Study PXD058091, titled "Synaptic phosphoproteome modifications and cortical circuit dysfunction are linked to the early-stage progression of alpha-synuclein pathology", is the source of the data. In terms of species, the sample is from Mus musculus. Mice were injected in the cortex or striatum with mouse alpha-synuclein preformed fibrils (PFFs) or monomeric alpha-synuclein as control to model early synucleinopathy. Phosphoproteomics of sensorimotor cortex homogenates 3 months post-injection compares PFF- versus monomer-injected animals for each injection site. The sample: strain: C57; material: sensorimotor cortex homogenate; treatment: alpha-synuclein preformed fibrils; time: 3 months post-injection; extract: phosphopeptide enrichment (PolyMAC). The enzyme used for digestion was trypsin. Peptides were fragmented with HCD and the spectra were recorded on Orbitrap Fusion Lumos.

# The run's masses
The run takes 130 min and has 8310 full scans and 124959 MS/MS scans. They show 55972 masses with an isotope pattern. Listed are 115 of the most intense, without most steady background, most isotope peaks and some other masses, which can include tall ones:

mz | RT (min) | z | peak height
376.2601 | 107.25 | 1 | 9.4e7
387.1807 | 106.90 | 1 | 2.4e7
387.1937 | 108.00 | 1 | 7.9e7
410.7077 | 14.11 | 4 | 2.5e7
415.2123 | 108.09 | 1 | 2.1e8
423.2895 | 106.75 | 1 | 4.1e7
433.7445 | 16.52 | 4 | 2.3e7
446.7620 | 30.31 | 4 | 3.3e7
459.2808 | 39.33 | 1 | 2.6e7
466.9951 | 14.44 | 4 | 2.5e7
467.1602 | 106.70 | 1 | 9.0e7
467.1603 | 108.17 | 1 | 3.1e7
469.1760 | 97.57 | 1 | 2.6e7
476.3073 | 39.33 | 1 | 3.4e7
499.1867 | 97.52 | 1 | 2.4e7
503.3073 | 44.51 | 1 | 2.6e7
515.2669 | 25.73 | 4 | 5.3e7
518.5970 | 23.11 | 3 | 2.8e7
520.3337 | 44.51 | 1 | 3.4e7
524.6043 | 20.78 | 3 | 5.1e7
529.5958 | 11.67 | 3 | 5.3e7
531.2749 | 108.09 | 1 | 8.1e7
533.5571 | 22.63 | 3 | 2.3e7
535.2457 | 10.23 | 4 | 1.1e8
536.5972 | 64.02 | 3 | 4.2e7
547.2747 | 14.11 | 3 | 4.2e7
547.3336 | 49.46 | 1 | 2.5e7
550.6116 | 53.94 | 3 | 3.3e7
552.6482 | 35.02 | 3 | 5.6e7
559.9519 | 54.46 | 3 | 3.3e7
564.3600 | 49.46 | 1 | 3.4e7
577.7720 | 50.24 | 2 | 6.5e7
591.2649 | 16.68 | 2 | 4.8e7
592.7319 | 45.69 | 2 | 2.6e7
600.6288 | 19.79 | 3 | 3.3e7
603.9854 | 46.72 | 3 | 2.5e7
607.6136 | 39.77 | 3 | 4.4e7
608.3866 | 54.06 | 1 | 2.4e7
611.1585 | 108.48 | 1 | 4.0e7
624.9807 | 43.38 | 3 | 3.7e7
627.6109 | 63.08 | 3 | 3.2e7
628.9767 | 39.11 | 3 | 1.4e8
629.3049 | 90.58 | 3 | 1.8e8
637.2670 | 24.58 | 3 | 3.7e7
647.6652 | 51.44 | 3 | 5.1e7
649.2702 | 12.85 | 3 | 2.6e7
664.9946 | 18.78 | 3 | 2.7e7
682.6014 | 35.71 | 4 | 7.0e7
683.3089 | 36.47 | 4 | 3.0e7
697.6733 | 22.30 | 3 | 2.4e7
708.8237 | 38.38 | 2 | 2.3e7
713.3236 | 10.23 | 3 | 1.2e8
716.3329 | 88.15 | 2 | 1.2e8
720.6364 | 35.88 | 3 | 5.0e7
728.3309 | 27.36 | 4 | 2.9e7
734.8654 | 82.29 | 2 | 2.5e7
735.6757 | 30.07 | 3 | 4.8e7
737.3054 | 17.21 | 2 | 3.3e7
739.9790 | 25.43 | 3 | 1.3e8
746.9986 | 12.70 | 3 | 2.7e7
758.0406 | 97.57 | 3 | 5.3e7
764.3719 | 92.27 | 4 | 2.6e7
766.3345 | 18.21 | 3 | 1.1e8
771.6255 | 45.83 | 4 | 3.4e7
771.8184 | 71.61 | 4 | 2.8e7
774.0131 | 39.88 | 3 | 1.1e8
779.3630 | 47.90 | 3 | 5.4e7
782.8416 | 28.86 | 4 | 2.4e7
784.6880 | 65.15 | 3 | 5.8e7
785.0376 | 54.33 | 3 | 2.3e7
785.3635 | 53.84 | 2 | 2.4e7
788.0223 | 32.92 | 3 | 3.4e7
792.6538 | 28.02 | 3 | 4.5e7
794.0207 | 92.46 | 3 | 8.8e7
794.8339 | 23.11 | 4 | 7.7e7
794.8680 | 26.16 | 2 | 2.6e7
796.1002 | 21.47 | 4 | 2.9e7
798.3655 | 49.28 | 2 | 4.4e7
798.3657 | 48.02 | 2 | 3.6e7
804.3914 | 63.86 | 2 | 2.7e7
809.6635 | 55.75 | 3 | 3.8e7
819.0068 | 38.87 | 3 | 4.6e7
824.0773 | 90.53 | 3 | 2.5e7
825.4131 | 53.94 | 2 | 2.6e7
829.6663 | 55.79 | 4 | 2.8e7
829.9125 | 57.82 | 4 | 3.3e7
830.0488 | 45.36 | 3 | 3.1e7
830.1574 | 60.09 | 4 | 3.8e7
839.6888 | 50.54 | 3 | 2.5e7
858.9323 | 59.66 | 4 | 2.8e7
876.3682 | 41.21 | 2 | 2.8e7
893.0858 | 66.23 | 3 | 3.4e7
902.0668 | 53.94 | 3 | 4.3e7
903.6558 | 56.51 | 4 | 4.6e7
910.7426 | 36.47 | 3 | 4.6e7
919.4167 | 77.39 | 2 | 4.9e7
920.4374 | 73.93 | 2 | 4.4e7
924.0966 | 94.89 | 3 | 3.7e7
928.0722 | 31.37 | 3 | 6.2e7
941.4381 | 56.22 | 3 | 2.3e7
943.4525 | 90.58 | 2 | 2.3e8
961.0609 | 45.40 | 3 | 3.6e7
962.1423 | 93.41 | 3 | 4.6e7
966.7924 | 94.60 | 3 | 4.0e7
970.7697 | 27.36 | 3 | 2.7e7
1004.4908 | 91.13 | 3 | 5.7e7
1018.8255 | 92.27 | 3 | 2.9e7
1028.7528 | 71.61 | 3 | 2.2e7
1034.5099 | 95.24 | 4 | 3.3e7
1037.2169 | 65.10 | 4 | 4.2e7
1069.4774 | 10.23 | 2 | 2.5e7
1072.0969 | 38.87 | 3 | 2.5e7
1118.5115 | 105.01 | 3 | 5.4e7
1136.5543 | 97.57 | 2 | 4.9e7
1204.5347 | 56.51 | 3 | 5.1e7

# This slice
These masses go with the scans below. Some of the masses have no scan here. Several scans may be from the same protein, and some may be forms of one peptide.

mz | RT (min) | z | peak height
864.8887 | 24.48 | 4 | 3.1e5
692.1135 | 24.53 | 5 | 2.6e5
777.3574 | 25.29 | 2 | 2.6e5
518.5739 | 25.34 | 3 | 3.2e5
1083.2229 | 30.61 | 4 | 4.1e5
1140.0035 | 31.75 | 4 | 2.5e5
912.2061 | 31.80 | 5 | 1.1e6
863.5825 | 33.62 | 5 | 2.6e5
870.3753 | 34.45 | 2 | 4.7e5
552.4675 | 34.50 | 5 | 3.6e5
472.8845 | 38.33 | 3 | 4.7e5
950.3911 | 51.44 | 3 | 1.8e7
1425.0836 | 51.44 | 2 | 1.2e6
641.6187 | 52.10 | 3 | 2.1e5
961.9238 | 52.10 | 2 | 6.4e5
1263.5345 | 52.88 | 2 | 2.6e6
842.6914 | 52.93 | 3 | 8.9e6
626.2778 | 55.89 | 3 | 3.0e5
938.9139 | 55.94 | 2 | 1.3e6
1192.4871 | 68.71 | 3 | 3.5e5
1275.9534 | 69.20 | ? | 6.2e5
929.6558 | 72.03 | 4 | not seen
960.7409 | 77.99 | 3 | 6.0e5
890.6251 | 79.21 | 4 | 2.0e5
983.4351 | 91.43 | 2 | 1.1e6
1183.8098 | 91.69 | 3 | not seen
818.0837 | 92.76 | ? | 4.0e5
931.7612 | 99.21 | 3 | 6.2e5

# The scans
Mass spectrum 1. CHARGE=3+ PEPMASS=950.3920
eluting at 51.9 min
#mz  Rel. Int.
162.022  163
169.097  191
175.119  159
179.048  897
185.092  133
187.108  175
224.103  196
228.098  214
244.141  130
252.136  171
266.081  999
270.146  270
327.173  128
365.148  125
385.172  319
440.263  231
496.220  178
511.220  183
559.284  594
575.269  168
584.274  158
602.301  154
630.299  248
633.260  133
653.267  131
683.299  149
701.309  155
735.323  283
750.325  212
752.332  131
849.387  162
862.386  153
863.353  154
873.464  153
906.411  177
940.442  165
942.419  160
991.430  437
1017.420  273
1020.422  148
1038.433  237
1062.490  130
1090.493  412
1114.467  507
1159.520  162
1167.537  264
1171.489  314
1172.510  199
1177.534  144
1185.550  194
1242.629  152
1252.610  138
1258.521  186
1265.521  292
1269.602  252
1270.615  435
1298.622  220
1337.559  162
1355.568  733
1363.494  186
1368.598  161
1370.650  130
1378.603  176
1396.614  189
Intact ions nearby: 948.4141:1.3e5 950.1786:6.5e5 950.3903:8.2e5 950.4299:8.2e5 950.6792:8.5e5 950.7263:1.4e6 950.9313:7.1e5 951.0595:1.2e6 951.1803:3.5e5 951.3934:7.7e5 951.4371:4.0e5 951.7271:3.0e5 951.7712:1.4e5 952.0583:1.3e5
Proposed sequence: SRT(ph)LS(ph)QSSESGTLPSGPPGHTMEVSC(cam) (0.40) or S(ph)RTLS(ph)QSSESGTLPSGPPGHTMEVSC(cam) (0.30) or SRT(ph)LSQS(ph)SESGTLPSGPPGHTMEVSC(cam) (0.05) or SRT(ph)LSQSS(ph)ESGTLPSGPPGHTMEVSC(cam) (0.05)
Source protein: Protein NDRG2 (Ndrg2, Q9QYG0)
Labelled peaks, assuming the first: 179.048 -> y1 +C(cam) | 266.081 -> y2 +S | 365.148 -> y3 +V | 1017.420 -> y9 | 1114.467 -> y10 +P | 1171.489 -> y11 +G | 1258.521 -> y12 +S | 1355.568 -> y13 +P | 244.141 -> b2 +SR | 1337.559 -> y13-18 | 440.263 -> b4-98 | 735.323 -> b6-98 | 1038.433 -> b9-98 | 1363.494 -> b12-18 | 1396.614 -> b13-98 | 252.136 -> internal GPP

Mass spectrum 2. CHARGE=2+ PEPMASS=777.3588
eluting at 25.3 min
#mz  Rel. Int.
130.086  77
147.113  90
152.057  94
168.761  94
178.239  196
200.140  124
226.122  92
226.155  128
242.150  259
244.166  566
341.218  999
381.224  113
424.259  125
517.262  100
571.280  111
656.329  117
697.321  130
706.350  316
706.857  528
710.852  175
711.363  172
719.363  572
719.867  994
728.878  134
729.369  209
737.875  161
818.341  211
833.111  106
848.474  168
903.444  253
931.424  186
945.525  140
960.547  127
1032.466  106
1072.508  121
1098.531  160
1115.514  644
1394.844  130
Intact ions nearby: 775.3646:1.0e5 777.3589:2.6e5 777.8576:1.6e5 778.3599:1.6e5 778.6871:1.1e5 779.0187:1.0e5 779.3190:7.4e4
Proposed sequence: RQEMESGITT(ph)PPK (0.98)
Source protein: Neurofibromin (Nf1, Q04690)
Labelled peaks: 147.113 -> y1 +K | 244.166 -> y2 +P | 341.218 -> y3 +P | 818.341 -> b7 | 931.424 -> b8 +I | 1032.466 -> b9 +T | 130.086 -> y1-17 | 226.155 -> y2-18 | 424.259 -> y4-98 | 1115.514 -> b10-98

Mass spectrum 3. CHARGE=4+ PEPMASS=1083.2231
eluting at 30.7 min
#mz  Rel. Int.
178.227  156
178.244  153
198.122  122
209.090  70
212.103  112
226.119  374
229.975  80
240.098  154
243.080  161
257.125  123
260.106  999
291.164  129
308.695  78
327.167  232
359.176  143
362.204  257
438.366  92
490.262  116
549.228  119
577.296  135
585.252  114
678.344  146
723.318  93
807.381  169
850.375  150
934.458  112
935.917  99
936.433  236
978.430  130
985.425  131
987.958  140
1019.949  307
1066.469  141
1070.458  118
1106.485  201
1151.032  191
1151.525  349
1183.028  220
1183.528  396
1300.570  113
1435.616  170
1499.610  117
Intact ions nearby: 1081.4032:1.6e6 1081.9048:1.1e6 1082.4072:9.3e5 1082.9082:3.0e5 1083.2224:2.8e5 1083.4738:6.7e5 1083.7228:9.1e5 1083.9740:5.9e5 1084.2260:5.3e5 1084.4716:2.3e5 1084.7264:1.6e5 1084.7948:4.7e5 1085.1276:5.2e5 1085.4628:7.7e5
Proposed sequence: MQVDQEEPHTEEQQQQPQTPAENKAESEEM(ox)ETSQAGSK (0.90)
Source protein: Heat shock 70 kDa protein 4 (Hspa4, Q61316)
Labelled peaks: 291.164 -> y3 +GSK | 362.204 -> y4 +A | 490.262 -> y5 +Q | 577.296 -> y6 +S | 678.344 -> y7 +T | 807.381 -> y8 +E | 1499.610 -> y14 | 935.917 -> y17^2+ +ENK | 1019.949 -> y19^2+ +PA | 1070.458 -> y20^2+ +T | 1183.028 -> y22^2+ +PQ | 260.106 -> b2 +MQ | 359.176 -> b3 +V | 1435.616 -> y14-64 | 1151.032 -> y22-64^2+ | 243.080 -> b2-17 | 198.122 -> internal QP-28 | 226.119 -> internal QP | 257.125 -> internal QQ | 327.167 -> internal PQT | 1151.525 -> y22-64^2+ iso1 | 1183.528 -> y22^2+ iso1

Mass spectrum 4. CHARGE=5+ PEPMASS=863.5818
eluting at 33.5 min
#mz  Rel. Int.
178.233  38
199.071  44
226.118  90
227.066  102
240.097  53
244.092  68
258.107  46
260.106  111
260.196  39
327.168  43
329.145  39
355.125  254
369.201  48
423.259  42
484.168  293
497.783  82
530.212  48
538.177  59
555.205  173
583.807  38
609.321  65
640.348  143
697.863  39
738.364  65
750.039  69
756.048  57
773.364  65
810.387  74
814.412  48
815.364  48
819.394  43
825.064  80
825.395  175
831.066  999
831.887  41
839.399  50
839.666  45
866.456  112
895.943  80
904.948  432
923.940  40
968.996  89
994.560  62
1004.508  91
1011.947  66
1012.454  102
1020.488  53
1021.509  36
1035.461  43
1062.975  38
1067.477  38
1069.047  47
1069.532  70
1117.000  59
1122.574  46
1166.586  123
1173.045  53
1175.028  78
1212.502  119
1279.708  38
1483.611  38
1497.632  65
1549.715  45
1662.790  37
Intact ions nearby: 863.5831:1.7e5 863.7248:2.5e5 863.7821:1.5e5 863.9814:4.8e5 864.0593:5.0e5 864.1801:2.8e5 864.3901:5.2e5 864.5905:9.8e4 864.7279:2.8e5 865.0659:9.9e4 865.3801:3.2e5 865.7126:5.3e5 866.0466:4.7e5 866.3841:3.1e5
Against scan 3, the neutral mass is about 15.99 Da lighter. Shared peaks include that scan's b2. Moved by the same mass, divided by the ion's charge: scan 3's y14 to 1483.611, y19^2+ to 1011.947, y22^2+ to 1175.028.
Proposed sequence: MQVDQEEPHTEEQQQQPQTPAENKAESEEMETSQAGSK (0.60)
Source protein: Heat shock 70 kDa protein 4 (Hspa4, Q61316), if the peptide is right
Labelled peaks: 1483.611 -> y14 | 1011.947 -> y19^2+ | 1175.028 -> y22^2+ +PQT | 260.106 -> b2 +MQ | 1012.454 -> y19^2+ iso1

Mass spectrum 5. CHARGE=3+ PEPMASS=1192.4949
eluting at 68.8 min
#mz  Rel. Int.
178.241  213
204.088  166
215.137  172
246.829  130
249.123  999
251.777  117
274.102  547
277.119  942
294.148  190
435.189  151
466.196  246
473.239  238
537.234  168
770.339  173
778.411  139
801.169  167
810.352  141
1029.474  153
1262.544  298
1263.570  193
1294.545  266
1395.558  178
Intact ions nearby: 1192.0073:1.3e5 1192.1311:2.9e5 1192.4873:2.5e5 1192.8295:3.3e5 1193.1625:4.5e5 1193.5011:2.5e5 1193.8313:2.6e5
Proposed sequence: EFITGDVEPTDAESAWHS(ph)ENEEEDKLAGDM(ox)K (0.20) or EFITGDVEPTDAES(ph)AWHSENEEEDKLAGDM(ox)K (0.20) or EFITGDVEPT(ph)DAESAWHSENEEEDKLAGDM(ox)K (0.10) or EFIT(ph)GDVEPTDAESAWHSENEEEDKLAGDM(ox)K (0.05)
Source protein: Nucleosome assembly protein 1-like 4 (Nap1l4, Q78ZA7), if the peptide is right
Labelled peaks, assuming the first: 294.148 -> y2 +M(ox)K | 466.196 -> y4 +GD | 537.234 -> y5 +A | 778.411 -> y7 +KL | 277.119 -> b2 +EF | 1262.544 -> y11-18 | 473.239 -> b4-18 | 249.123 -> a2 | 274.102 -> internal TGD

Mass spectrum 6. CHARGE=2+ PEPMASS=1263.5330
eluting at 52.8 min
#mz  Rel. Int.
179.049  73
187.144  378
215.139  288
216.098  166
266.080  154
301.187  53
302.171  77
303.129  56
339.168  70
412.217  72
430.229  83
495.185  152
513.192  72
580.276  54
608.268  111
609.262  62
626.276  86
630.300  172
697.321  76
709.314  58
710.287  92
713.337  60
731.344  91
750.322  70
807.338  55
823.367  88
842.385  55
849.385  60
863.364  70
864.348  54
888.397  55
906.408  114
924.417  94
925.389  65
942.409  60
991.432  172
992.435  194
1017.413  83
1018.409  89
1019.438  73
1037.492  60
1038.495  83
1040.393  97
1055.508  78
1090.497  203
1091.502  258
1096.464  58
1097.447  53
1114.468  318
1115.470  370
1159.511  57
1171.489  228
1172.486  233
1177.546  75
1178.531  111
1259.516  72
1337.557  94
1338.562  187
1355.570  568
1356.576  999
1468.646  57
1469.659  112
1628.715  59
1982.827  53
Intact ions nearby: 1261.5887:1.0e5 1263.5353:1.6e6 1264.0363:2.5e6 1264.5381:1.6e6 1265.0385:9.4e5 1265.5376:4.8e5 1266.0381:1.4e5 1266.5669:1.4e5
Proposed sequence: TLSQSSES(ph)GTLPSGPPGHTMEVSC(cam) (0.40) or TLSQSS(ph)ESGTLPSGPPGHTMEVSC(cam) (0.20) or TLSQS(ph)SESGTLPSGPPGHTMEVSC(cam) (0.20) or TLSQSSESGT(ph)LPSGPPGHTMEVSC(cam) (0.10)
Source protein: Protein NDRG2 (Ndrg2, Q9QYG0)
Labelled peaks, assuming the first: 179.049 -> y1 +C(cam) | 266.080 -> y2 +S | 1017.413 -> y9 | 1114.468 -> y10 +P | 1468.646 -> y14 | 215.139 -> b2 +TL | 302.171 -> b3 +S | 430.229 -> b4 +Q | 1171.489 -> b11 | 1355.570 -> b13 +PS | 1096.464 -> y10-18 | 412.217 -> b4-18 | 1040.393 -> b10-18 | 1337.557 -> b13-18 | 942.409 -> b19-18^2+ | 187.144 -> a2 | 303.129 -> internal SQS | 339.168 -> internal PSGP | 1018.409 -> y9 iso1 | 1115.470 -> y10 iso1 | 1172.486 -> b11 iso1

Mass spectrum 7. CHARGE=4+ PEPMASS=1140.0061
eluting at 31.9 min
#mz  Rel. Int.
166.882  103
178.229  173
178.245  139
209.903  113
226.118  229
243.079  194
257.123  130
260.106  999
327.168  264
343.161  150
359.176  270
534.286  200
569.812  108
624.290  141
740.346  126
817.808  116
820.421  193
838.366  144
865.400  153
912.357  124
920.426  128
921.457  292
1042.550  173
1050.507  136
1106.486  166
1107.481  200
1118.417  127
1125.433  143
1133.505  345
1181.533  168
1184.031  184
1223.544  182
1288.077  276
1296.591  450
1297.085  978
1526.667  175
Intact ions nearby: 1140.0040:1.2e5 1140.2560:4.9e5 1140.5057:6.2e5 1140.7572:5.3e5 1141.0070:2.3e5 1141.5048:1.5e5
Against scan 3, this peptide measures about 227.13 Da heavier. Shared peaks include scan 3's b2 and b3. Shifted by that mass, divided by the ion's charge: scan 3's y19^2+ to 1133.505 (y21^2+ here), y20^2+ to 1184.031 (y22^2+ here), y22^2+ to 1296.591 (y24^2+ here).
Proposed sequence: MQVDQEEPHTEEQQQQPQTPAENKAESEEMETSQAGSKDK (0.90)
Source protein: Heat shock 70 kDa protein 4 (Hspa4, Q61316)
Labelled peaks: 534.286 -> y5 | 820.421 -> y8 +SQA | 921.457 -> y9 +T | 1050.507 -> y10 +E | 1181.533 -> y11 +M | 1526.667 -> y14 +SEE | 1133.505 -> y21^2+ | 1184.031 -> y22^2+ +T | 1296.591 -> y24^2+ +PQ | 260.106 -> b2 +MQ | 359.176 -> b3 +V | 1288.077 -> y24-17^2+ | 243.079 -> b2-17 | 226.118 -> internal QP | 257.123 -> internal QQ | 327.168 -> internal PQT | 343.161 -> internal QVD | 1297.085 -> y24^2+ iso1

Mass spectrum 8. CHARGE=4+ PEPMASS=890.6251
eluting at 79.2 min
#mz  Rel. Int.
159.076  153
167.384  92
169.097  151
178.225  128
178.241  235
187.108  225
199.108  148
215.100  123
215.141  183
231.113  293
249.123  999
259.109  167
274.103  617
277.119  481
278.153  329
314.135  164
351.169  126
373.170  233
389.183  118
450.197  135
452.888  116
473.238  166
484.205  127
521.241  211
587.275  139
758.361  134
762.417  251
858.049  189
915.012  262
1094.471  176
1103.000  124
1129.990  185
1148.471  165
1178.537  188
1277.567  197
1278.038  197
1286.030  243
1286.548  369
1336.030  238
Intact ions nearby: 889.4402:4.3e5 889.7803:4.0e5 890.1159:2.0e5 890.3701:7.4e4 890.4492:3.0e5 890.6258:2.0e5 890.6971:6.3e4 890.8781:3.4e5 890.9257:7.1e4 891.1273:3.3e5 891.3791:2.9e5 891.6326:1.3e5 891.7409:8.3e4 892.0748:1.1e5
Proposed sequence: EFITGDVEPTDAES(ph)AWHSENEEEDKLAGDMK (0.20) or EFITGDVEPTDAESAWHS(ph)ENEEEDKLAGDMK (0.20) or EFITGDVEPT(ph)DAESAWHSENEEEDKLAGDMK (0.10)
Source protein: Nucleosome assembly protein 1-like 4 (Nap1l4, Q78ZA7), if the peptide is right
Labelled peaks, assuming the first: 278.153 -> y2 +MK | 450.197 -> y4 +GD | 521.241 -> y5 +A | 762.417 -> y7 +KL | 277.119 -> b2 +EF | 1148.471 -> b20^2+ | 1286.030 -> y23-98^2+ | 259.109 -> b2-18 | 473.238 -> b4-18 | 249.123 -> a2 | 274.103 -> internal TGD | 314.135 -> internal PTD | 373.170 -> internal EDK

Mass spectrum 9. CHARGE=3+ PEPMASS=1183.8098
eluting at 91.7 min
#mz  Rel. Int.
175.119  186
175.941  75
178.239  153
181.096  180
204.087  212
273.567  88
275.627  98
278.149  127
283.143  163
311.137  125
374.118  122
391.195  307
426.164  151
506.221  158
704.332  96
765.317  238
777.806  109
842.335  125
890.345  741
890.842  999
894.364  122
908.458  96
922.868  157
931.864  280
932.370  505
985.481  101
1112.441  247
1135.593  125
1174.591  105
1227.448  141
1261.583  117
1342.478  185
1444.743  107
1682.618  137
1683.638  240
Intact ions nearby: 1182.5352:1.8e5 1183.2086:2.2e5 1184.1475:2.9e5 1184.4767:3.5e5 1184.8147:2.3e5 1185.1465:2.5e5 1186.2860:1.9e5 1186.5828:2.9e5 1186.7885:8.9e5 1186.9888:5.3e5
Proposed sequence: YFDEEFTAQMITIT(ph)PPDQDDSMEC(cam)VDSER (0.80) or YFDEEFTAQMIT(ph)ITPPDQDDSMEC(cam)VDSER (0.10) or YFDEEFT(ph)AQMITITPPDQDDSMEC(cam)VDSER (0.05)
Source protein: RAC-alpha serine/threonine-protein kinase (Akt1, P31750)
Labelled peaks, assuming the first: 175.119 -> y1 +R | 391.195 -> y3 +SE | 506.221 -> y4 +D | 765.317 -> y6 +C(cam)V | 894.364 -> y7 +E | 1112.441 -> y9 +SM | 1227.448 -> y10 +D | 1342.478 -> y11 +D | 1682.618 -> y14 +PDQ | 890.345 -> y15^2+ +P | 311.137 -> b2 +YF | 426.164 -> b3 +D | 932.370 -> b7 | 931.864 -> y16-98^2+ | 283.143 -> a2 | 374.118 -> internal DEE | 890.842 -> y15^2+ iso1

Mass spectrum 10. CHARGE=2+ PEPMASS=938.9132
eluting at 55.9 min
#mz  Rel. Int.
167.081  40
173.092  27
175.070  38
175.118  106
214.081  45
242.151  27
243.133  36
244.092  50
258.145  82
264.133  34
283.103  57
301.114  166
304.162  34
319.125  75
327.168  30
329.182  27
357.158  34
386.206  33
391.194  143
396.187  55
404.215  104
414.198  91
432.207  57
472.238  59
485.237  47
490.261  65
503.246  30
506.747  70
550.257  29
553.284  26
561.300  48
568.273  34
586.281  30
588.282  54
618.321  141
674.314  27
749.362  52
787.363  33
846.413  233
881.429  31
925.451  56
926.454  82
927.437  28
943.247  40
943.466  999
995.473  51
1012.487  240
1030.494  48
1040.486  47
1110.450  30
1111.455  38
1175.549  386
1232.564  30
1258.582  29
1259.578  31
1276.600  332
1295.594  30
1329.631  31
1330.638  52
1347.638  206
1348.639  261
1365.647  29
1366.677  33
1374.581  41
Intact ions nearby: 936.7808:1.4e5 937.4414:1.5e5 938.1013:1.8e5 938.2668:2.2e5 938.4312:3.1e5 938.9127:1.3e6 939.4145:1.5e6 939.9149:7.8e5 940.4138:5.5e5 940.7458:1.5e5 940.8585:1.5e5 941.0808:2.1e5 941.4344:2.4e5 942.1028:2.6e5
Proposed sequence: SSSGLATYS(ph)PPMGAVSER (0.99)
Source protein: Neurofibromin (Nf1, Q04690)
Labelled peaks: 175.118 -> y1 +R | 304.162 -> y2 +E | 391.194 -> y3 +S | 490.261 -> y4 +V | 561.300 -> y5 +A | 618.321 -> y6 +G | 749.362 -> y7 +M | 846.413 -> y8 +P | 943.466 -> y9 +P | 472.238 -> y9^2+ | 1374.581 -> y12 +TYS(ph) | 175.070 -> b2 +SS | 319.125 -> b4 +SG | 432.207 -> b5 +L | 503.246 -> b6 +A | 925.451 -> y9-18 | 1012.487 -> y10-98 | 506.747 -> y10-98^2+ | 1175.549 -> y11-98 | 588.282 -> y11-98^2+ | 1276.600 -> y12-98 | 1347.638 -> y13-98 | 674.314 -> y13-98^2+ | 244.092 -> b3-18 | 301.114 -> b4-18 | 414.198 -> b5-18 | 485.237 -> b6-18 | 586.281 -> b7-18 | 1030.494 -> b11-98 | 404.215 -> a5 | 173.092 -> internal AT | 242.151 -> internal GLA | 258.145 -> internal SGL | 329.182 -> internal SGLA | 357.158 -> internal PMGA | 1348.639 -> y13-98 iso1

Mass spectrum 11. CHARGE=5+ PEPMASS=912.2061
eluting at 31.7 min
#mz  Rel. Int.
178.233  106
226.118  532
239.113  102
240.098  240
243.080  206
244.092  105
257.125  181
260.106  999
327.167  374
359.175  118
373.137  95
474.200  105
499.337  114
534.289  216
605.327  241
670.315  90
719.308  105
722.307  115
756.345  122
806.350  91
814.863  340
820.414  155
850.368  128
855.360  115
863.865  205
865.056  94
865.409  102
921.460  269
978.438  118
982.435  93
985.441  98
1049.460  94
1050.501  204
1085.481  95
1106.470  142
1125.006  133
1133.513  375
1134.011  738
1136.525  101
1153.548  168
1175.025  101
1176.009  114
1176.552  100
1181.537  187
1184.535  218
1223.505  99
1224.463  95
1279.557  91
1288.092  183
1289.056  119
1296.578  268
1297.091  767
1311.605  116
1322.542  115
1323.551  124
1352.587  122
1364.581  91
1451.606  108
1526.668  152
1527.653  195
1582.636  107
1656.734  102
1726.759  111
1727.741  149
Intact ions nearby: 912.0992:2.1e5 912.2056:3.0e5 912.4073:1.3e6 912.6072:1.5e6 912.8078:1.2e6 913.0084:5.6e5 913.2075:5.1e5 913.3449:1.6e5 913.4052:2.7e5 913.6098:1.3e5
The same neutral mass as scan 7, at another charge and at about the same time. The peaks in common include scan 7's y5, y8, y9, y10, y11, y14, y21^2+ and y24^2+.
Proposed sequence: MQVDQEEPHTEEQQQQPQTPAENKAESEEMETSQAGSKDK (0.90)
Source protein: Heat shock 70 kDa protein 4 (Hspa4, Q61316)
Labelled peaks: 534.289 -> y5 | 605.327 -> y6 +A | 820.414 -> y8 +SQ | 921.460 -> y9 +T | 1050.501 -> y10 +E | 1181.537 -> y11 +M | 1526.668 -> y14 +SEE | 1726.759 -> y16 +AE | 863.865 -> y16^2+ | 1049.460 -> y19^2+ +ENK | 1133.513 -> y21^2+ +PA | 1296.578 -> y24^2+ +PQT | 260.106 -> b2 +MQ | 359.175 -> b3 +V | 474.200 -> b4 +D | 855.360 -> b14^2+ | 1125.006 -> y21-17^2+ | 1175.025 -> y22-18^2+ | 1288.092 -> y24-17^2+ | 243.080 -> b2-17 | 257.125 -> internal QAG | 327.167 -> internal PQT | 373.137 -> internal DQE | 722.307 -> internal PHTEEQ | 1134.011 -> y21^2+ iso1 | 1297.091 -> y24^2+ iso1

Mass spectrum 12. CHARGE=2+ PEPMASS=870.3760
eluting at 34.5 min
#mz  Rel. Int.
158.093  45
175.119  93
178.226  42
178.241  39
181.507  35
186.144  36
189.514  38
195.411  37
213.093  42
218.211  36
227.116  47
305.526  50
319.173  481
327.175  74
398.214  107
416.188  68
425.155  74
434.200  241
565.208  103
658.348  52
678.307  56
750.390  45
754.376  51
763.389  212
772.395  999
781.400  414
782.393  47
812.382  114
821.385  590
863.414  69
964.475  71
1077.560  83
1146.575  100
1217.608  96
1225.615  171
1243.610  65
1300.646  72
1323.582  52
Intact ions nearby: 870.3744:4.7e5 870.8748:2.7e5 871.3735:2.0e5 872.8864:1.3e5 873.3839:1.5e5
Proposed sequence: SRT(ph)AS(ph)LTSAASIDGSR (0.55) or S(ph)RTAS(ph)LTSAASIDGSR (0.45)
Source protein: Protein NDRG2 (Ndrg2, Q9QYG0)
Labelled peaks, assuming the first: 175.119 -> y1 +R | 319.173 -> y3 +GS | 434.200 -> y4 +D | 863.414 -> y9 | 964.475 -> y10 +T | 1077.560 -> y11 +L | 425.155 -> b3 +SRT(ph) | 158.093 -> y1-17 | 416.188 -> y4-18 | 1146.575 -> y12-98 | 1217.608 -> y13-98 | 227.116 -> b2-17 | 327.175 -> b3-98 | 398.214 -> b4-98 | 565.208 -> b5-98 | 678.307 -> b6-98 | 1323.582 -> b13-98 | 821.385 -> p-98^2+

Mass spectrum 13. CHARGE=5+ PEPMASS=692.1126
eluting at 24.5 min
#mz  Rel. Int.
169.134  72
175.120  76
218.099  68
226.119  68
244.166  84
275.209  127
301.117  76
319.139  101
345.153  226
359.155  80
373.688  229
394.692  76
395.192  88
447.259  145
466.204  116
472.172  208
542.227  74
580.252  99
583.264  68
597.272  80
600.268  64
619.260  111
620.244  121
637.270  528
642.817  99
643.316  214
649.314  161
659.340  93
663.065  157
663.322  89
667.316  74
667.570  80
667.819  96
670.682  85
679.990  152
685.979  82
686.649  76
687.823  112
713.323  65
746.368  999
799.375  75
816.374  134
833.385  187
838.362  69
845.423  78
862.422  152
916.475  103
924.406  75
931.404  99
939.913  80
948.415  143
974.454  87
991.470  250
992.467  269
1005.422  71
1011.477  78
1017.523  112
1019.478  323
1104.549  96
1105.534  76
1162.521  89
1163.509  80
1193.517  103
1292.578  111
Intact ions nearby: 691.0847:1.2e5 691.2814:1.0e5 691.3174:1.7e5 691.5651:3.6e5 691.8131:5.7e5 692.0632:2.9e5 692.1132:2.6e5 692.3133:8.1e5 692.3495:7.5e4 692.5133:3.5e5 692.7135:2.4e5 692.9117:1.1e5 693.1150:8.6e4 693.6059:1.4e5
Proposed sequence: HAEQNGPVDGQGDNPGSQAAEHGADTAVPSDGDKK (0.90)
Source protein: Heat shock 70 kDa protein 4 (Hspa4, Q61316)
Labelled peaks: 275.209 -> y2 +KK | 447.259 -> y4 +GD | 649.314 -> y6 +SD | 746.368 -> y7 +P | 373.688 -> y7^2+ | 916.475 -> y9 +AV | 1017.523 -> y10 +T | 799.375 -> y16^2+ | 1019.478 -> y21^2+ | 679.990 -> y21^3+ | 1162.521 -> y24^2+ +GDN | 466.204 -> b4 | 580.252 -> b5 +N | 637.270 -> b6 +G | 319.139 -> b6^2+ | 833.385 -> b8 +PV | 948.415 -> b9 +D | 619.260 -> b6-18 | 620.244 -> b6-17 | 359.155 -> b7-17^2+ | 816.374 -> b8-17 | 931.404 -> b9-17 | 301.117 -> internal DGQ

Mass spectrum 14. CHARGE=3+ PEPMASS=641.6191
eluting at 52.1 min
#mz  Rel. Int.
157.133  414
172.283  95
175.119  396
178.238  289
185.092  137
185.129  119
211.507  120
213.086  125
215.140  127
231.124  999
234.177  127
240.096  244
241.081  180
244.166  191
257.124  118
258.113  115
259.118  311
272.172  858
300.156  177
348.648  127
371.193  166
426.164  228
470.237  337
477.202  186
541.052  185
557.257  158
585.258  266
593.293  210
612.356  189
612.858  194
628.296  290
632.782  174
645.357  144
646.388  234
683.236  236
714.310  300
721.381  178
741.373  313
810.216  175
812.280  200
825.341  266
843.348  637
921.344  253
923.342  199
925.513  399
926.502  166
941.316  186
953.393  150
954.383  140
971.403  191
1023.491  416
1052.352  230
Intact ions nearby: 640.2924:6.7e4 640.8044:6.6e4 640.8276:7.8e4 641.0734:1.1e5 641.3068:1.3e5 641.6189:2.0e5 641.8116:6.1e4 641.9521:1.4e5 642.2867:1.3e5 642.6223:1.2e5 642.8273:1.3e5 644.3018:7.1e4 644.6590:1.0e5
Proposed sequence: AIEQADLLQEEDES(ph)PR (0.99)
Source protein: AP-1 complex subunit sigma-1A (Ap1s1, P61967)
Labelled peaks: 175.119 -> y1 +R | 272.172 -> y2 +P | 683.236 -> y5 +DES(ph) | 812.280 -> y6 +E | 941.316 -> y7 +E | 185.129 -> b2 +AI | 628.296 -> b6 | 741.373 -> b7 +L | 470.237 -> y4-98 | 585.258 -> y5-98 | 714.310 -> y6-98 | 843.348 -> y7-98 | 971.403 -> y8-98 | 1052.352 -> y8-17 | 157.133 -> a2 | 300.156 -> internal ADL | 371.193 -> internal IEQ

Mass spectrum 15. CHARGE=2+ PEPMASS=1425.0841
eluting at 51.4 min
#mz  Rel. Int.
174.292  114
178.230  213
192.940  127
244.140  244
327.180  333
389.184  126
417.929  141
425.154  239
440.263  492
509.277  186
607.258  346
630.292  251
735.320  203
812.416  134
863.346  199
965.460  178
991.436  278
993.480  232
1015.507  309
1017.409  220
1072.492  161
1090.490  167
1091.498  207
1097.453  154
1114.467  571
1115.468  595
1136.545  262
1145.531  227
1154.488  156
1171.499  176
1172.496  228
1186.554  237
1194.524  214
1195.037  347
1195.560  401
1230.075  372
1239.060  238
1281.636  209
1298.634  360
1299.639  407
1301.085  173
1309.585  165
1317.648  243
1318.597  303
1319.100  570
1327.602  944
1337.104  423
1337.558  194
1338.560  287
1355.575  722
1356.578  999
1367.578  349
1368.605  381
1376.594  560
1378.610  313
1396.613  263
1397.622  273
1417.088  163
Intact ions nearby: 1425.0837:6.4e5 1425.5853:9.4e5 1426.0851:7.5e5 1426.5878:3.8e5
Proposed sequence: S(ph)RTLS(ph)QSSESGTLPSGPPGHTMEVSC(cam) (0.60) or S(ph)RTLSQSSESGT(ph)LPSGPPGHTMEVSC(cam) (0.10) or S(ph)RTLSQSS(ph)ESGTLPSGPPGHTMEVSC(cam) (0.05)
Source protein: Protein NDRG2 (Ndrg2, Q9QYG0), if the peptide is right
Labelled peaks, assuming the first: 863.346 -> y7 | 1017.409 -> y9 +PG | 1114.467 -> y10 +P | 1171.499 -> y11 +G | 1355.575 -> y13 +PS | 425.154 -> b3 +S(ph)RT | 1337.558 -> y13-18 | 327.180 -> b3-98 | 440.263 -> b4-98 | 607.258 -> b5-98 | 735.320 -> b6-98 | 1396.613 -> b13-98 | 1115.468 -> y10 iso1 | 1172.496 -> y11 iso1 | 1338.560 -> y13-18 iso1 | 1356.578 -> y13 iso1 | 1397.622 -> b13-98 iso1

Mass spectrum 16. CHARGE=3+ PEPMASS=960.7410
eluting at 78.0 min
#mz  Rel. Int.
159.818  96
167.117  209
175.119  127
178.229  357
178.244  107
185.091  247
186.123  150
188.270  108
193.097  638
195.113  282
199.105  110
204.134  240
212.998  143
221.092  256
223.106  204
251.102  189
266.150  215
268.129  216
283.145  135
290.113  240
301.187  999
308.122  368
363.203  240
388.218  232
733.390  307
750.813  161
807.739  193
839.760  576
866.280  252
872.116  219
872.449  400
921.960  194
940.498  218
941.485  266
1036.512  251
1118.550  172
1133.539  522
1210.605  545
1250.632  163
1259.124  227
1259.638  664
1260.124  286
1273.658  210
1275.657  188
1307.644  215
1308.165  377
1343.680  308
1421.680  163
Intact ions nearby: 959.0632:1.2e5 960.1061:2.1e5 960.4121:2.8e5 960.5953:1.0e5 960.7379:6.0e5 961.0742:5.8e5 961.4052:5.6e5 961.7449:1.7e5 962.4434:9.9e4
Proposed sequence: unassigned

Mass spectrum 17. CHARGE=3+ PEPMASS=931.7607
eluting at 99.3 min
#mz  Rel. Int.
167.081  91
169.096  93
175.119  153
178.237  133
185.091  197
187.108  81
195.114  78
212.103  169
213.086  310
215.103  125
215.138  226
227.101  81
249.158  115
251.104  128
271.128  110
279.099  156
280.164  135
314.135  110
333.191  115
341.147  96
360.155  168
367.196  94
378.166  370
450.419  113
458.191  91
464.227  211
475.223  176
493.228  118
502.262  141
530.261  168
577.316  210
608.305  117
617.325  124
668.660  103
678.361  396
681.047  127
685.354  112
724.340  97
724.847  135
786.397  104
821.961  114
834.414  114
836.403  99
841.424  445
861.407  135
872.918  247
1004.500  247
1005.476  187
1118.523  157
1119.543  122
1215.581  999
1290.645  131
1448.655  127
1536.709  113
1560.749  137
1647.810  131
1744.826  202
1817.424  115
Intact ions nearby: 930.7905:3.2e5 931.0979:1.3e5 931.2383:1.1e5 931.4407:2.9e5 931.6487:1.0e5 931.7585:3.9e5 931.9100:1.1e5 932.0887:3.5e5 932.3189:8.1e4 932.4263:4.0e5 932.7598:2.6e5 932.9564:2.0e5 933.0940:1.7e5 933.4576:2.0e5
Proposed sequence: VDYLTPDFPSLS(ph)YPNYYTLMTGR (0.90) or VDYLTPDFPS(ph)LSYPNYYTLMTGR (0.10)
Source protein: Glycerophosphocholine cholinephosphodiesterase ENPP6 (Enpp6, Q8BGN3)
Labelled peaks, assuming the first: 175.119 -> y1 +R | 333.191 -> y3 +TG | 464.227 -> y4 +M | 577.316 -> y5 +L | 678.361 -> y6 +T | 841.424 -> y7 +Y | 1004.500 -> y8 +Y | 1118.523 -> y9 +N | 1215.581 -> y10 +P | 608.305 -> y10^2+ | 215.103 -> b2 +VD | 378.166 -> b3 +Y | 724.340 -> y12-98^2+ | 1560.749 -> y13-98 | 1647.810 -> y14-98 | 1744.826 -> y15-98 | 872.918 -> y15-98^2+ | 360.155 -> b3-18 | 187.108 -> a2 | 167.081 -> internal PS-18 | 185.091 -> internal PS | 212.103 -> internal PN | 213.086 -> internal PD | 215.138 -> internal LT | 251.104 -> internal DY-28 | 279.099 -> internal DY | 314.135 -> internal TPD | 493.228 -> internal DYLT | 724.847 -> y12-98^2+ iso1

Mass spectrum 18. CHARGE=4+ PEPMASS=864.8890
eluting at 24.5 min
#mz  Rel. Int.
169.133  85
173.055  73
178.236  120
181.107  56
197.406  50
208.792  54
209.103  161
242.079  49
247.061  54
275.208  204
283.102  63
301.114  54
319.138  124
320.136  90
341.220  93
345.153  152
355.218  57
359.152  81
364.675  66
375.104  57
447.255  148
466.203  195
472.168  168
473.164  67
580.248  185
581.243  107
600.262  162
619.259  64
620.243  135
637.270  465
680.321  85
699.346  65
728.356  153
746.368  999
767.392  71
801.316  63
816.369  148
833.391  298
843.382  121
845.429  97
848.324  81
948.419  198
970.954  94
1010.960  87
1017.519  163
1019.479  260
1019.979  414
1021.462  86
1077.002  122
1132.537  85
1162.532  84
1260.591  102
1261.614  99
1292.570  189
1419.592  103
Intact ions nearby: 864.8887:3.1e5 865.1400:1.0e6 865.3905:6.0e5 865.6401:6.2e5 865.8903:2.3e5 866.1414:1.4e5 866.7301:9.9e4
The same neutral mass as scan 13, in a different charge state and at about the same time. The peaks in common include that scan's b8, b9, y2, y4, y7, y10, y21^2+ and y24^2+.
Proposed sequence: HAEQNGPVDGQGDNPGSQAAEHGADTAVPSDGDKK (0.99)
Source protein: Heat shock 70 kDa protein 4 (Hspa4, Q61316)
Labelled peaks: 275.208 -> y2 +KK | 447.255 -> y4 +GD | 746.368 -> y7 +PSD | 845.429 -> y8 +V | 1017.519 -> y10 +TA | 1132.537 -> y11 +D | 1260.591 -> y13 +GA | 699.346 -> y14^2+ +H | 970.954 -> y20^2+ | 1019.479 -> y21^2+ +P | 1162.532 -> y24^2+ +GDN | 209.103 -> b2 +HA | 466.203 -> b4 +EQ | 580.248 -> b5 +N | 637.270 -> b6 +G | 319.138 -> b6^2+ | 833.391 -> b8 +PV | 948.419 -> b9 +D | 1419.592 -> b14 | 728.356 -> y7-18 | 1010.960 -> y21-17^2+ | 320.136 -> b3-18 | 619.259 -> b6-18 | 620.243 -> b6-17 | 359.152 -> b7-17^2+ | 816.369 -> b8-17 | 181.107 -> a2 | 173.055 -> internal DG | 301.114 -> internal DGQ | 472.168 -> internal PSDGD | 600.262 -> internal PSDGDK | 1019.979 -> y21^2+ iso1

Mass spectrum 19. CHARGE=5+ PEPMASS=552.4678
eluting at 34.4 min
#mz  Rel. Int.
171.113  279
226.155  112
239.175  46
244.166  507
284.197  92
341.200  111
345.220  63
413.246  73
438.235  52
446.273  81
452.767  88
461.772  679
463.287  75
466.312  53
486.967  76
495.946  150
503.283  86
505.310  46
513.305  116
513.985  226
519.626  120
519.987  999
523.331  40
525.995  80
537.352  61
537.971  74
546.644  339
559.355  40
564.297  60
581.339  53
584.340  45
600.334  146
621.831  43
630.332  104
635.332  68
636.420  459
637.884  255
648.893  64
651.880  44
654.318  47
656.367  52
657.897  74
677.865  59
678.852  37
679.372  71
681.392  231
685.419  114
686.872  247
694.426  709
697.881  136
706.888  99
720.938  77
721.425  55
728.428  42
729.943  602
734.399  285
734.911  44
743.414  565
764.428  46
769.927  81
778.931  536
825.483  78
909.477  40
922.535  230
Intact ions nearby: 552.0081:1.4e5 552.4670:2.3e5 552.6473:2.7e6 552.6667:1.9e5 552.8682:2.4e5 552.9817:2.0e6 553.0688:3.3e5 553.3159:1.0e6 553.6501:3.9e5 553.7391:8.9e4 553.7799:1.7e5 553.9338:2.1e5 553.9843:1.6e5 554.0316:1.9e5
Proposed sequence: SGAILHSS(ph)PESTSHQLHPMPPDKPK (0.35) or S(ph)GAILHSSPESTSHQLHPMPPDKPK (0.10) or SGAILHS(ph)SPESTSHQLHPMPPDKPK (0.10)
Source protein: Leucine zipper putative tumor suppressor 1 (Lzts1, P60853), if the peptide is right
Labelled peaks, assuming the first: 244.166 -> y2 +PK | 584.340 -> y5 +PDK | 681.392 -> y6 +P | 341.200 -> y6^2+ | 909.477 -> y8 +PM | 226.155 -> y2-18

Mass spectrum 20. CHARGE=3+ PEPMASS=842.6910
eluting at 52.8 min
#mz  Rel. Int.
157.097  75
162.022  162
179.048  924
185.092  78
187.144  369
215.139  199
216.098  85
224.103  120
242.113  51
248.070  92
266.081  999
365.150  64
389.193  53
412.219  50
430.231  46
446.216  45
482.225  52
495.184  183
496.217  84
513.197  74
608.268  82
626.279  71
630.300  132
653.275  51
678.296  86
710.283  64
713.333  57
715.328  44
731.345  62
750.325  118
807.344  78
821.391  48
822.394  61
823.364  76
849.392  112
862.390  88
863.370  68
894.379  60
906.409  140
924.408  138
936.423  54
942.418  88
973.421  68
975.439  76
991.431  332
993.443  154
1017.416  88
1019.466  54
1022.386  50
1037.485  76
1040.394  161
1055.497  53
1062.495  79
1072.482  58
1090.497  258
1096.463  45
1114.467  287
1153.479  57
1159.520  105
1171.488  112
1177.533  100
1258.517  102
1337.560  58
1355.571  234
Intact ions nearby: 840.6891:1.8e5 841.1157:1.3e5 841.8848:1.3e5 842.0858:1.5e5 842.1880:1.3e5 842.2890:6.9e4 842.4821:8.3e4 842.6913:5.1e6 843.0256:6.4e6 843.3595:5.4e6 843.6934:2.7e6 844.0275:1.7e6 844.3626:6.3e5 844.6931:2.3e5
Proposed sequence: TLSQSS(ph)ESGTLPSGPPGHTMEVSC(cam) (0.30) or TLSQS(ph)SESGTLPSGPPGHTMEVSC(cam) (0.25) or TLSQSSES(ph)GTLPSGPPGHTMEVSC(cam) (0.20) or TLSQSSESGT(ph)LPSGPPGHTMEVSC(cam) (0.05)
Source protein: Protein NDRG2 (Ndrg2, Q9QYG0)
Labelled peaks, assuming the first: 179.048 -> y1 +C(cam) | 266.081 -> y2 +S | 365.150 -> y3 +V | 1017.416 -> y9 | 1114.467 -> y10 +P | 1258.517 -> y12 +SG | 678.296 -> y13^2+ +P | 215.139 -> b2 +TL | 430.231 -> b4 +SQ | 1171.488 -> b11 | 1355.571 -> b13 +PS | 248.070 -> y2-18 | 1096.463 -> y10-18 | 412.219 -> b4-18 | 715.328 -> b7-98 | 1040.394 -> b10-18 | 1153.479 -> b11-18 | 1337.560 -> b13-18 | 942.418 -> b19-18^2+ | 187.144 -> a2 | 157.097 -> internal PS-28 | 185.092 -> internal PS | 216.098 -> internal SQ | 224.103 -> internal PSG-18 | 242.113 -> internal PSG | 389.193 -> internal PPGH | 653.275 -> internal PGHTME

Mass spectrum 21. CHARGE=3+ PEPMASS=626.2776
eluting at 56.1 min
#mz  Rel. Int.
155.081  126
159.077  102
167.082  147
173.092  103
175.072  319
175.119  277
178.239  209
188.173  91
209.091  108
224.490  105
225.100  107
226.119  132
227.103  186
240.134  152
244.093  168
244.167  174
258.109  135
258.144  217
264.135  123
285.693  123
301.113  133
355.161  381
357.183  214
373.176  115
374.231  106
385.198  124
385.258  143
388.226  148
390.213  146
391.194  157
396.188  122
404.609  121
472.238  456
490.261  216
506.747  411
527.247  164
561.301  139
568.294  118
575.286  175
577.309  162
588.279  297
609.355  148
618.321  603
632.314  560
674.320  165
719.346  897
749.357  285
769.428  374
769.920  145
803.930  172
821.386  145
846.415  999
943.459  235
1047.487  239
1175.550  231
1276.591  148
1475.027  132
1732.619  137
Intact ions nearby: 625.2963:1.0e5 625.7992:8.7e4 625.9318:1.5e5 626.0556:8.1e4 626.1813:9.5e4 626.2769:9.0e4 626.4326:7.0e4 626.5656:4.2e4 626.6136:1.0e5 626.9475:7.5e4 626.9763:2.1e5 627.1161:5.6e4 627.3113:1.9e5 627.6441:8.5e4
Same neutral mass as scan 10, at another charge and at about the same time. Recurring here: that scan's y3, y4, y5, y6, y7, y8, y9 and y9^2+.
Proposed sequence: SSSGLATYS(ph)PPMGAVSER (0.99)
Source protein: Neurofibromin (Nf1, Q04690)
Labelled peaks: 175.119 -> y1 +R | 391.194 -> y3 +SE | 490.261 -> y4 +V | 561.301 -> y5 +A | 618.321 -> y6 +G | 749.357 -> y7 +M | 846.415 -> y8 +P | 943.459 -> y9 +P | 472.238 -> y9^2+ | 175.072 -> b2 +SS | 373.176 -> y3-18 | 506.747 -> y10-98^2+ | 1175.550 -> y11-98 | 588.279 -> y11-98^2+ | 1276.591 -> y12-98 | 674.320 -> y13-98^2+ | 244.093 -> b3-18 | 301.113 -> b4-18 | 155.081 -> internal AT-18 | 173.092 -> internal AT | 240.134 -> internal SGL-18 | 258.144 -> internal SGL

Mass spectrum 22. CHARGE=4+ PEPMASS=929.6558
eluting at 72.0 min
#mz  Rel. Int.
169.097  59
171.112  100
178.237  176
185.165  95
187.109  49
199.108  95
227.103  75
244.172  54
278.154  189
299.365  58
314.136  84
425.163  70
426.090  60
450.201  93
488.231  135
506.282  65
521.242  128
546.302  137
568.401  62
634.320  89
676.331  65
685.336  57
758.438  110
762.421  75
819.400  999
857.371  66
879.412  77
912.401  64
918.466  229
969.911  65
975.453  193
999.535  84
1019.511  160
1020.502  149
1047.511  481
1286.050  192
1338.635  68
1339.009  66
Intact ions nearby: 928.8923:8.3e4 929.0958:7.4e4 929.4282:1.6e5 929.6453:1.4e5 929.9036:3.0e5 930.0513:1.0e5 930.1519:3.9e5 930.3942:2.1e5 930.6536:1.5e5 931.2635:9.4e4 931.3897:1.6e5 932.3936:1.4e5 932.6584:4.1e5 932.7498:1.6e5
Proposed sequence: REFITGDVEPTDAESAWHS(ph)ENEEEDKLAGDMK (0.70) or REFITGDVEPTDAES(ph)AWHSENEEEDKLAGDMK (0.15) or REFITGDVEPT(ph)DAESAWHSENEEEDKLAGDMK (0.05)
Source protein: Nucleosome assembly protein 1-like 4 (Nap1l4, Q78ZA7)
Labelled peaks, assuming the first: 278.154 -> y2 +MK | 450.201 -> y4 +GD | 521.242 -> y5 +A | 634.320 -> y6 +L | 762.421 -> y7 +K | 546.302 -> b4 | 819.400 -> b7 +TGD | 918.466 -> b8 +V | 1047.511 -> b9 +E | 857.371 -> y15-98^2+ | 1286.050 -> y23-98^2+ | 1019.511 -> a9 | 171.112 -> internal PT-28 | 199.108 -> internal PT | 227.103 -> internal EP | 314.136 -> internal PTD

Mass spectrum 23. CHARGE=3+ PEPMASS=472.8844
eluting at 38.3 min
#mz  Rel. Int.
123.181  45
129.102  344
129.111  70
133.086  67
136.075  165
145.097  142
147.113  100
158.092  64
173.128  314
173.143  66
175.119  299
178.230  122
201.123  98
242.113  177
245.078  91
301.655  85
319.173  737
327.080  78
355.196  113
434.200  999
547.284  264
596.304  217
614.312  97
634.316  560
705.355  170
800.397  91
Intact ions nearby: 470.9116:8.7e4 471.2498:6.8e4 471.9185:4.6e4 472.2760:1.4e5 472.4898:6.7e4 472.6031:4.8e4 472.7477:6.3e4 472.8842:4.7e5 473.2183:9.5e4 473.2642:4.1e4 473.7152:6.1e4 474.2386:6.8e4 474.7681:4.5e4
Proposed sequence: TAS(ph)LTSAASIDGSR (0.45) or T(ph)ASLTSAASIDGSR (0.35) or TASLTS(ph)AASIDGSR (0.10) or TASLT(ph)SAASIDGSR (0.05)
Source protein: Protein NDRG2 (Ndrg2, Q9QYG0)
Labelled peaks, assuming the first: 175.119 -> y1 +R | 319.173 -> y3 +GS | 434.200 -> y4 +D | 547.284 -> y5 +I | 634.316 -> y6 +S | 705.355 -> y7 +A | 158.092 -> y1-17 | 242.113 -> b3-98 | 355.196 -> b4-98 | 614.312 -> b7-98 | 145.097 -> a2 | 173.128 -> internal SI-28 | 201.123 -> internal SI

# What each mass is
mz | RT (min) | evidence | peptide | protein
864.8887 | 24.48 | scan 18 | HAEQNGPVDGQGDNPGSQAAEHGADTAVPSDGDKK | Hspa4
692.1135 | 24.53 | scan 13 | HAEQNGPVDGQGDNPGSQAAEHGADTAVPSDGDKK | Hspa4
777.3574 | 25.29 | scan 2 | RQEMESGITT(ph)PPK | Nf1
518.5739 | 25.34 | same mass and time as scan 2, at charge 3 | RQEMESGITT(ph)PPK | Nf1
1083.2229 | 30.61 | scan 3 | MQVDQEEPHTEEQQQQPQTPAENKAESEEM(ox)ETSQAGSK | Hspa4
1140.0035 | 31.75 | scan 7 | MQVDQEEPHTEEQQQQPQTPAENKAESEEMETSQAGSKDK | Hspa4
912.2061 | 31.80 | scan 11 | MQVDQEEPHTEEQQQQPQTPAENKAESEEMETSQAGSKDK | Hspa4
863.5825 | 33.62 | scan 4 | MQVDQEEPHTEEQQQQPQTPAENKAESEEMETSQAGSK (uncertain) | Hspa4, if the peptide is right
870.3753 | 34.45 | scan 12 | SRT(ph)AS(ph)LTSAASIDGSR (site uncertain) | Ndrg2
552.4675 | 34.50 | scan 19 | SGAILHSS(ph)PESTSHQLHPMPPDKPK (only a guess) | Lzts1, if the peptide is right
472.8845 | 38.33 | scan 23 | TAS(ph)LTSAASIDGSR (site uncertain) | Ndrg2
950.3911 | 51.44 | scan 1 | SRT(ph)LS(ph)QSSESGTLPSGPPGHTMEVSC(cam) (site uncertain) | Ndrg2
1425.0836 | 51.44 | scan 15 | S(ph)RTLS(ph)QSSESGTLPSGPPGHTMEVSC(cam) (uncertain) | Ndrg2, if the peptide is right
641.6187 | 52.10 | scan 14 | AIEQADLLQEEDES(ph)PR | Ap1s1
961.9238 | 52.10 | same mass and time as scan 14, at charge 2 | AIEQADLLQEEDES(ph)PR | Ap1s1
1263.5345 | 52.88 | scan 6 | TLSQSSES(ph)GTLPSGPPGHTMEVSC(cam) (site uncertain) | Ndrg2
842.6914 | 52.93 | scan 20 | TLSQSS(ph)ESGTLPSGPPGHTMEVSC(cam) (site uncertain) | Ndrg2
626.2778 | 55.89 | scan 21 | SSSGLATYS(ph)PPMGAVSER | Nf1
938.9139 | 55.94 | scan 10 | SSSGLATYS(ph)PPMGAVSER | Nf1
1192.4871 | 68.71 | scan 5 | EFITGDVEPTDAESAWHS(ph)ENEEEDKLAGDM(ox)K (only a guess) | Nap1l4, if the peptide is right
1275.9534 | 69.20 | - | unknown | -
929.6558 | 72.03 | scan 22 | REFITGDVEPTDAESAWHS(ph)ENEEEDKLAGDMK (site uncertain) | Nap1l4
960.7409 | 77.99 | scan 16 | unknown | -
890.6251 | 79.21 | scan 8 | EFITGDVEPTDAES(ph)AWHSENEEEDKLAGDMK (only a guess) | Nap1l4, if the peptide is right
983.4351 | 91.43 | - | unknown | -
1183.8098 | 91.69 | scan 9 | YFDEEFTAQMITIT(ph)PPDQDDSMEC(cam)VDSER (site uncertain) | Akt1
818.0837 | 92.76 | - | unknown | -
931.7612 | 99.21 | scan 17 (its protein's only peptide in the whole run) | VDYLTPDFPSLS(ph)YPNYYTLMTGR (site uncertain) | Enpp6 (rests on one peptide)

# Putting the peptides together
- Scans 1, 6, 12, 20 and 23: 4 peptides of Protein NDRG2 (Ndrg2, Q9QYG0). These scans cover residues 328-343 and 346-371 of its 371 residues. Scan 15 may belong here too.
- Scans 2, 10 and 21: 2 peptides of Neurofibromin (Nf1, Q04690). These scans cover residues 858-875 and 2558-2570 of its 2841 residues.
- Scans 3, 7, 11, 13 and 18: 3 peptides of Heat shock 70 kDa protein 4 (Hspa4, Q61316). These scans cover residues 522-561 and 800-834 of its 841 residues. Scan 4 may belong here too.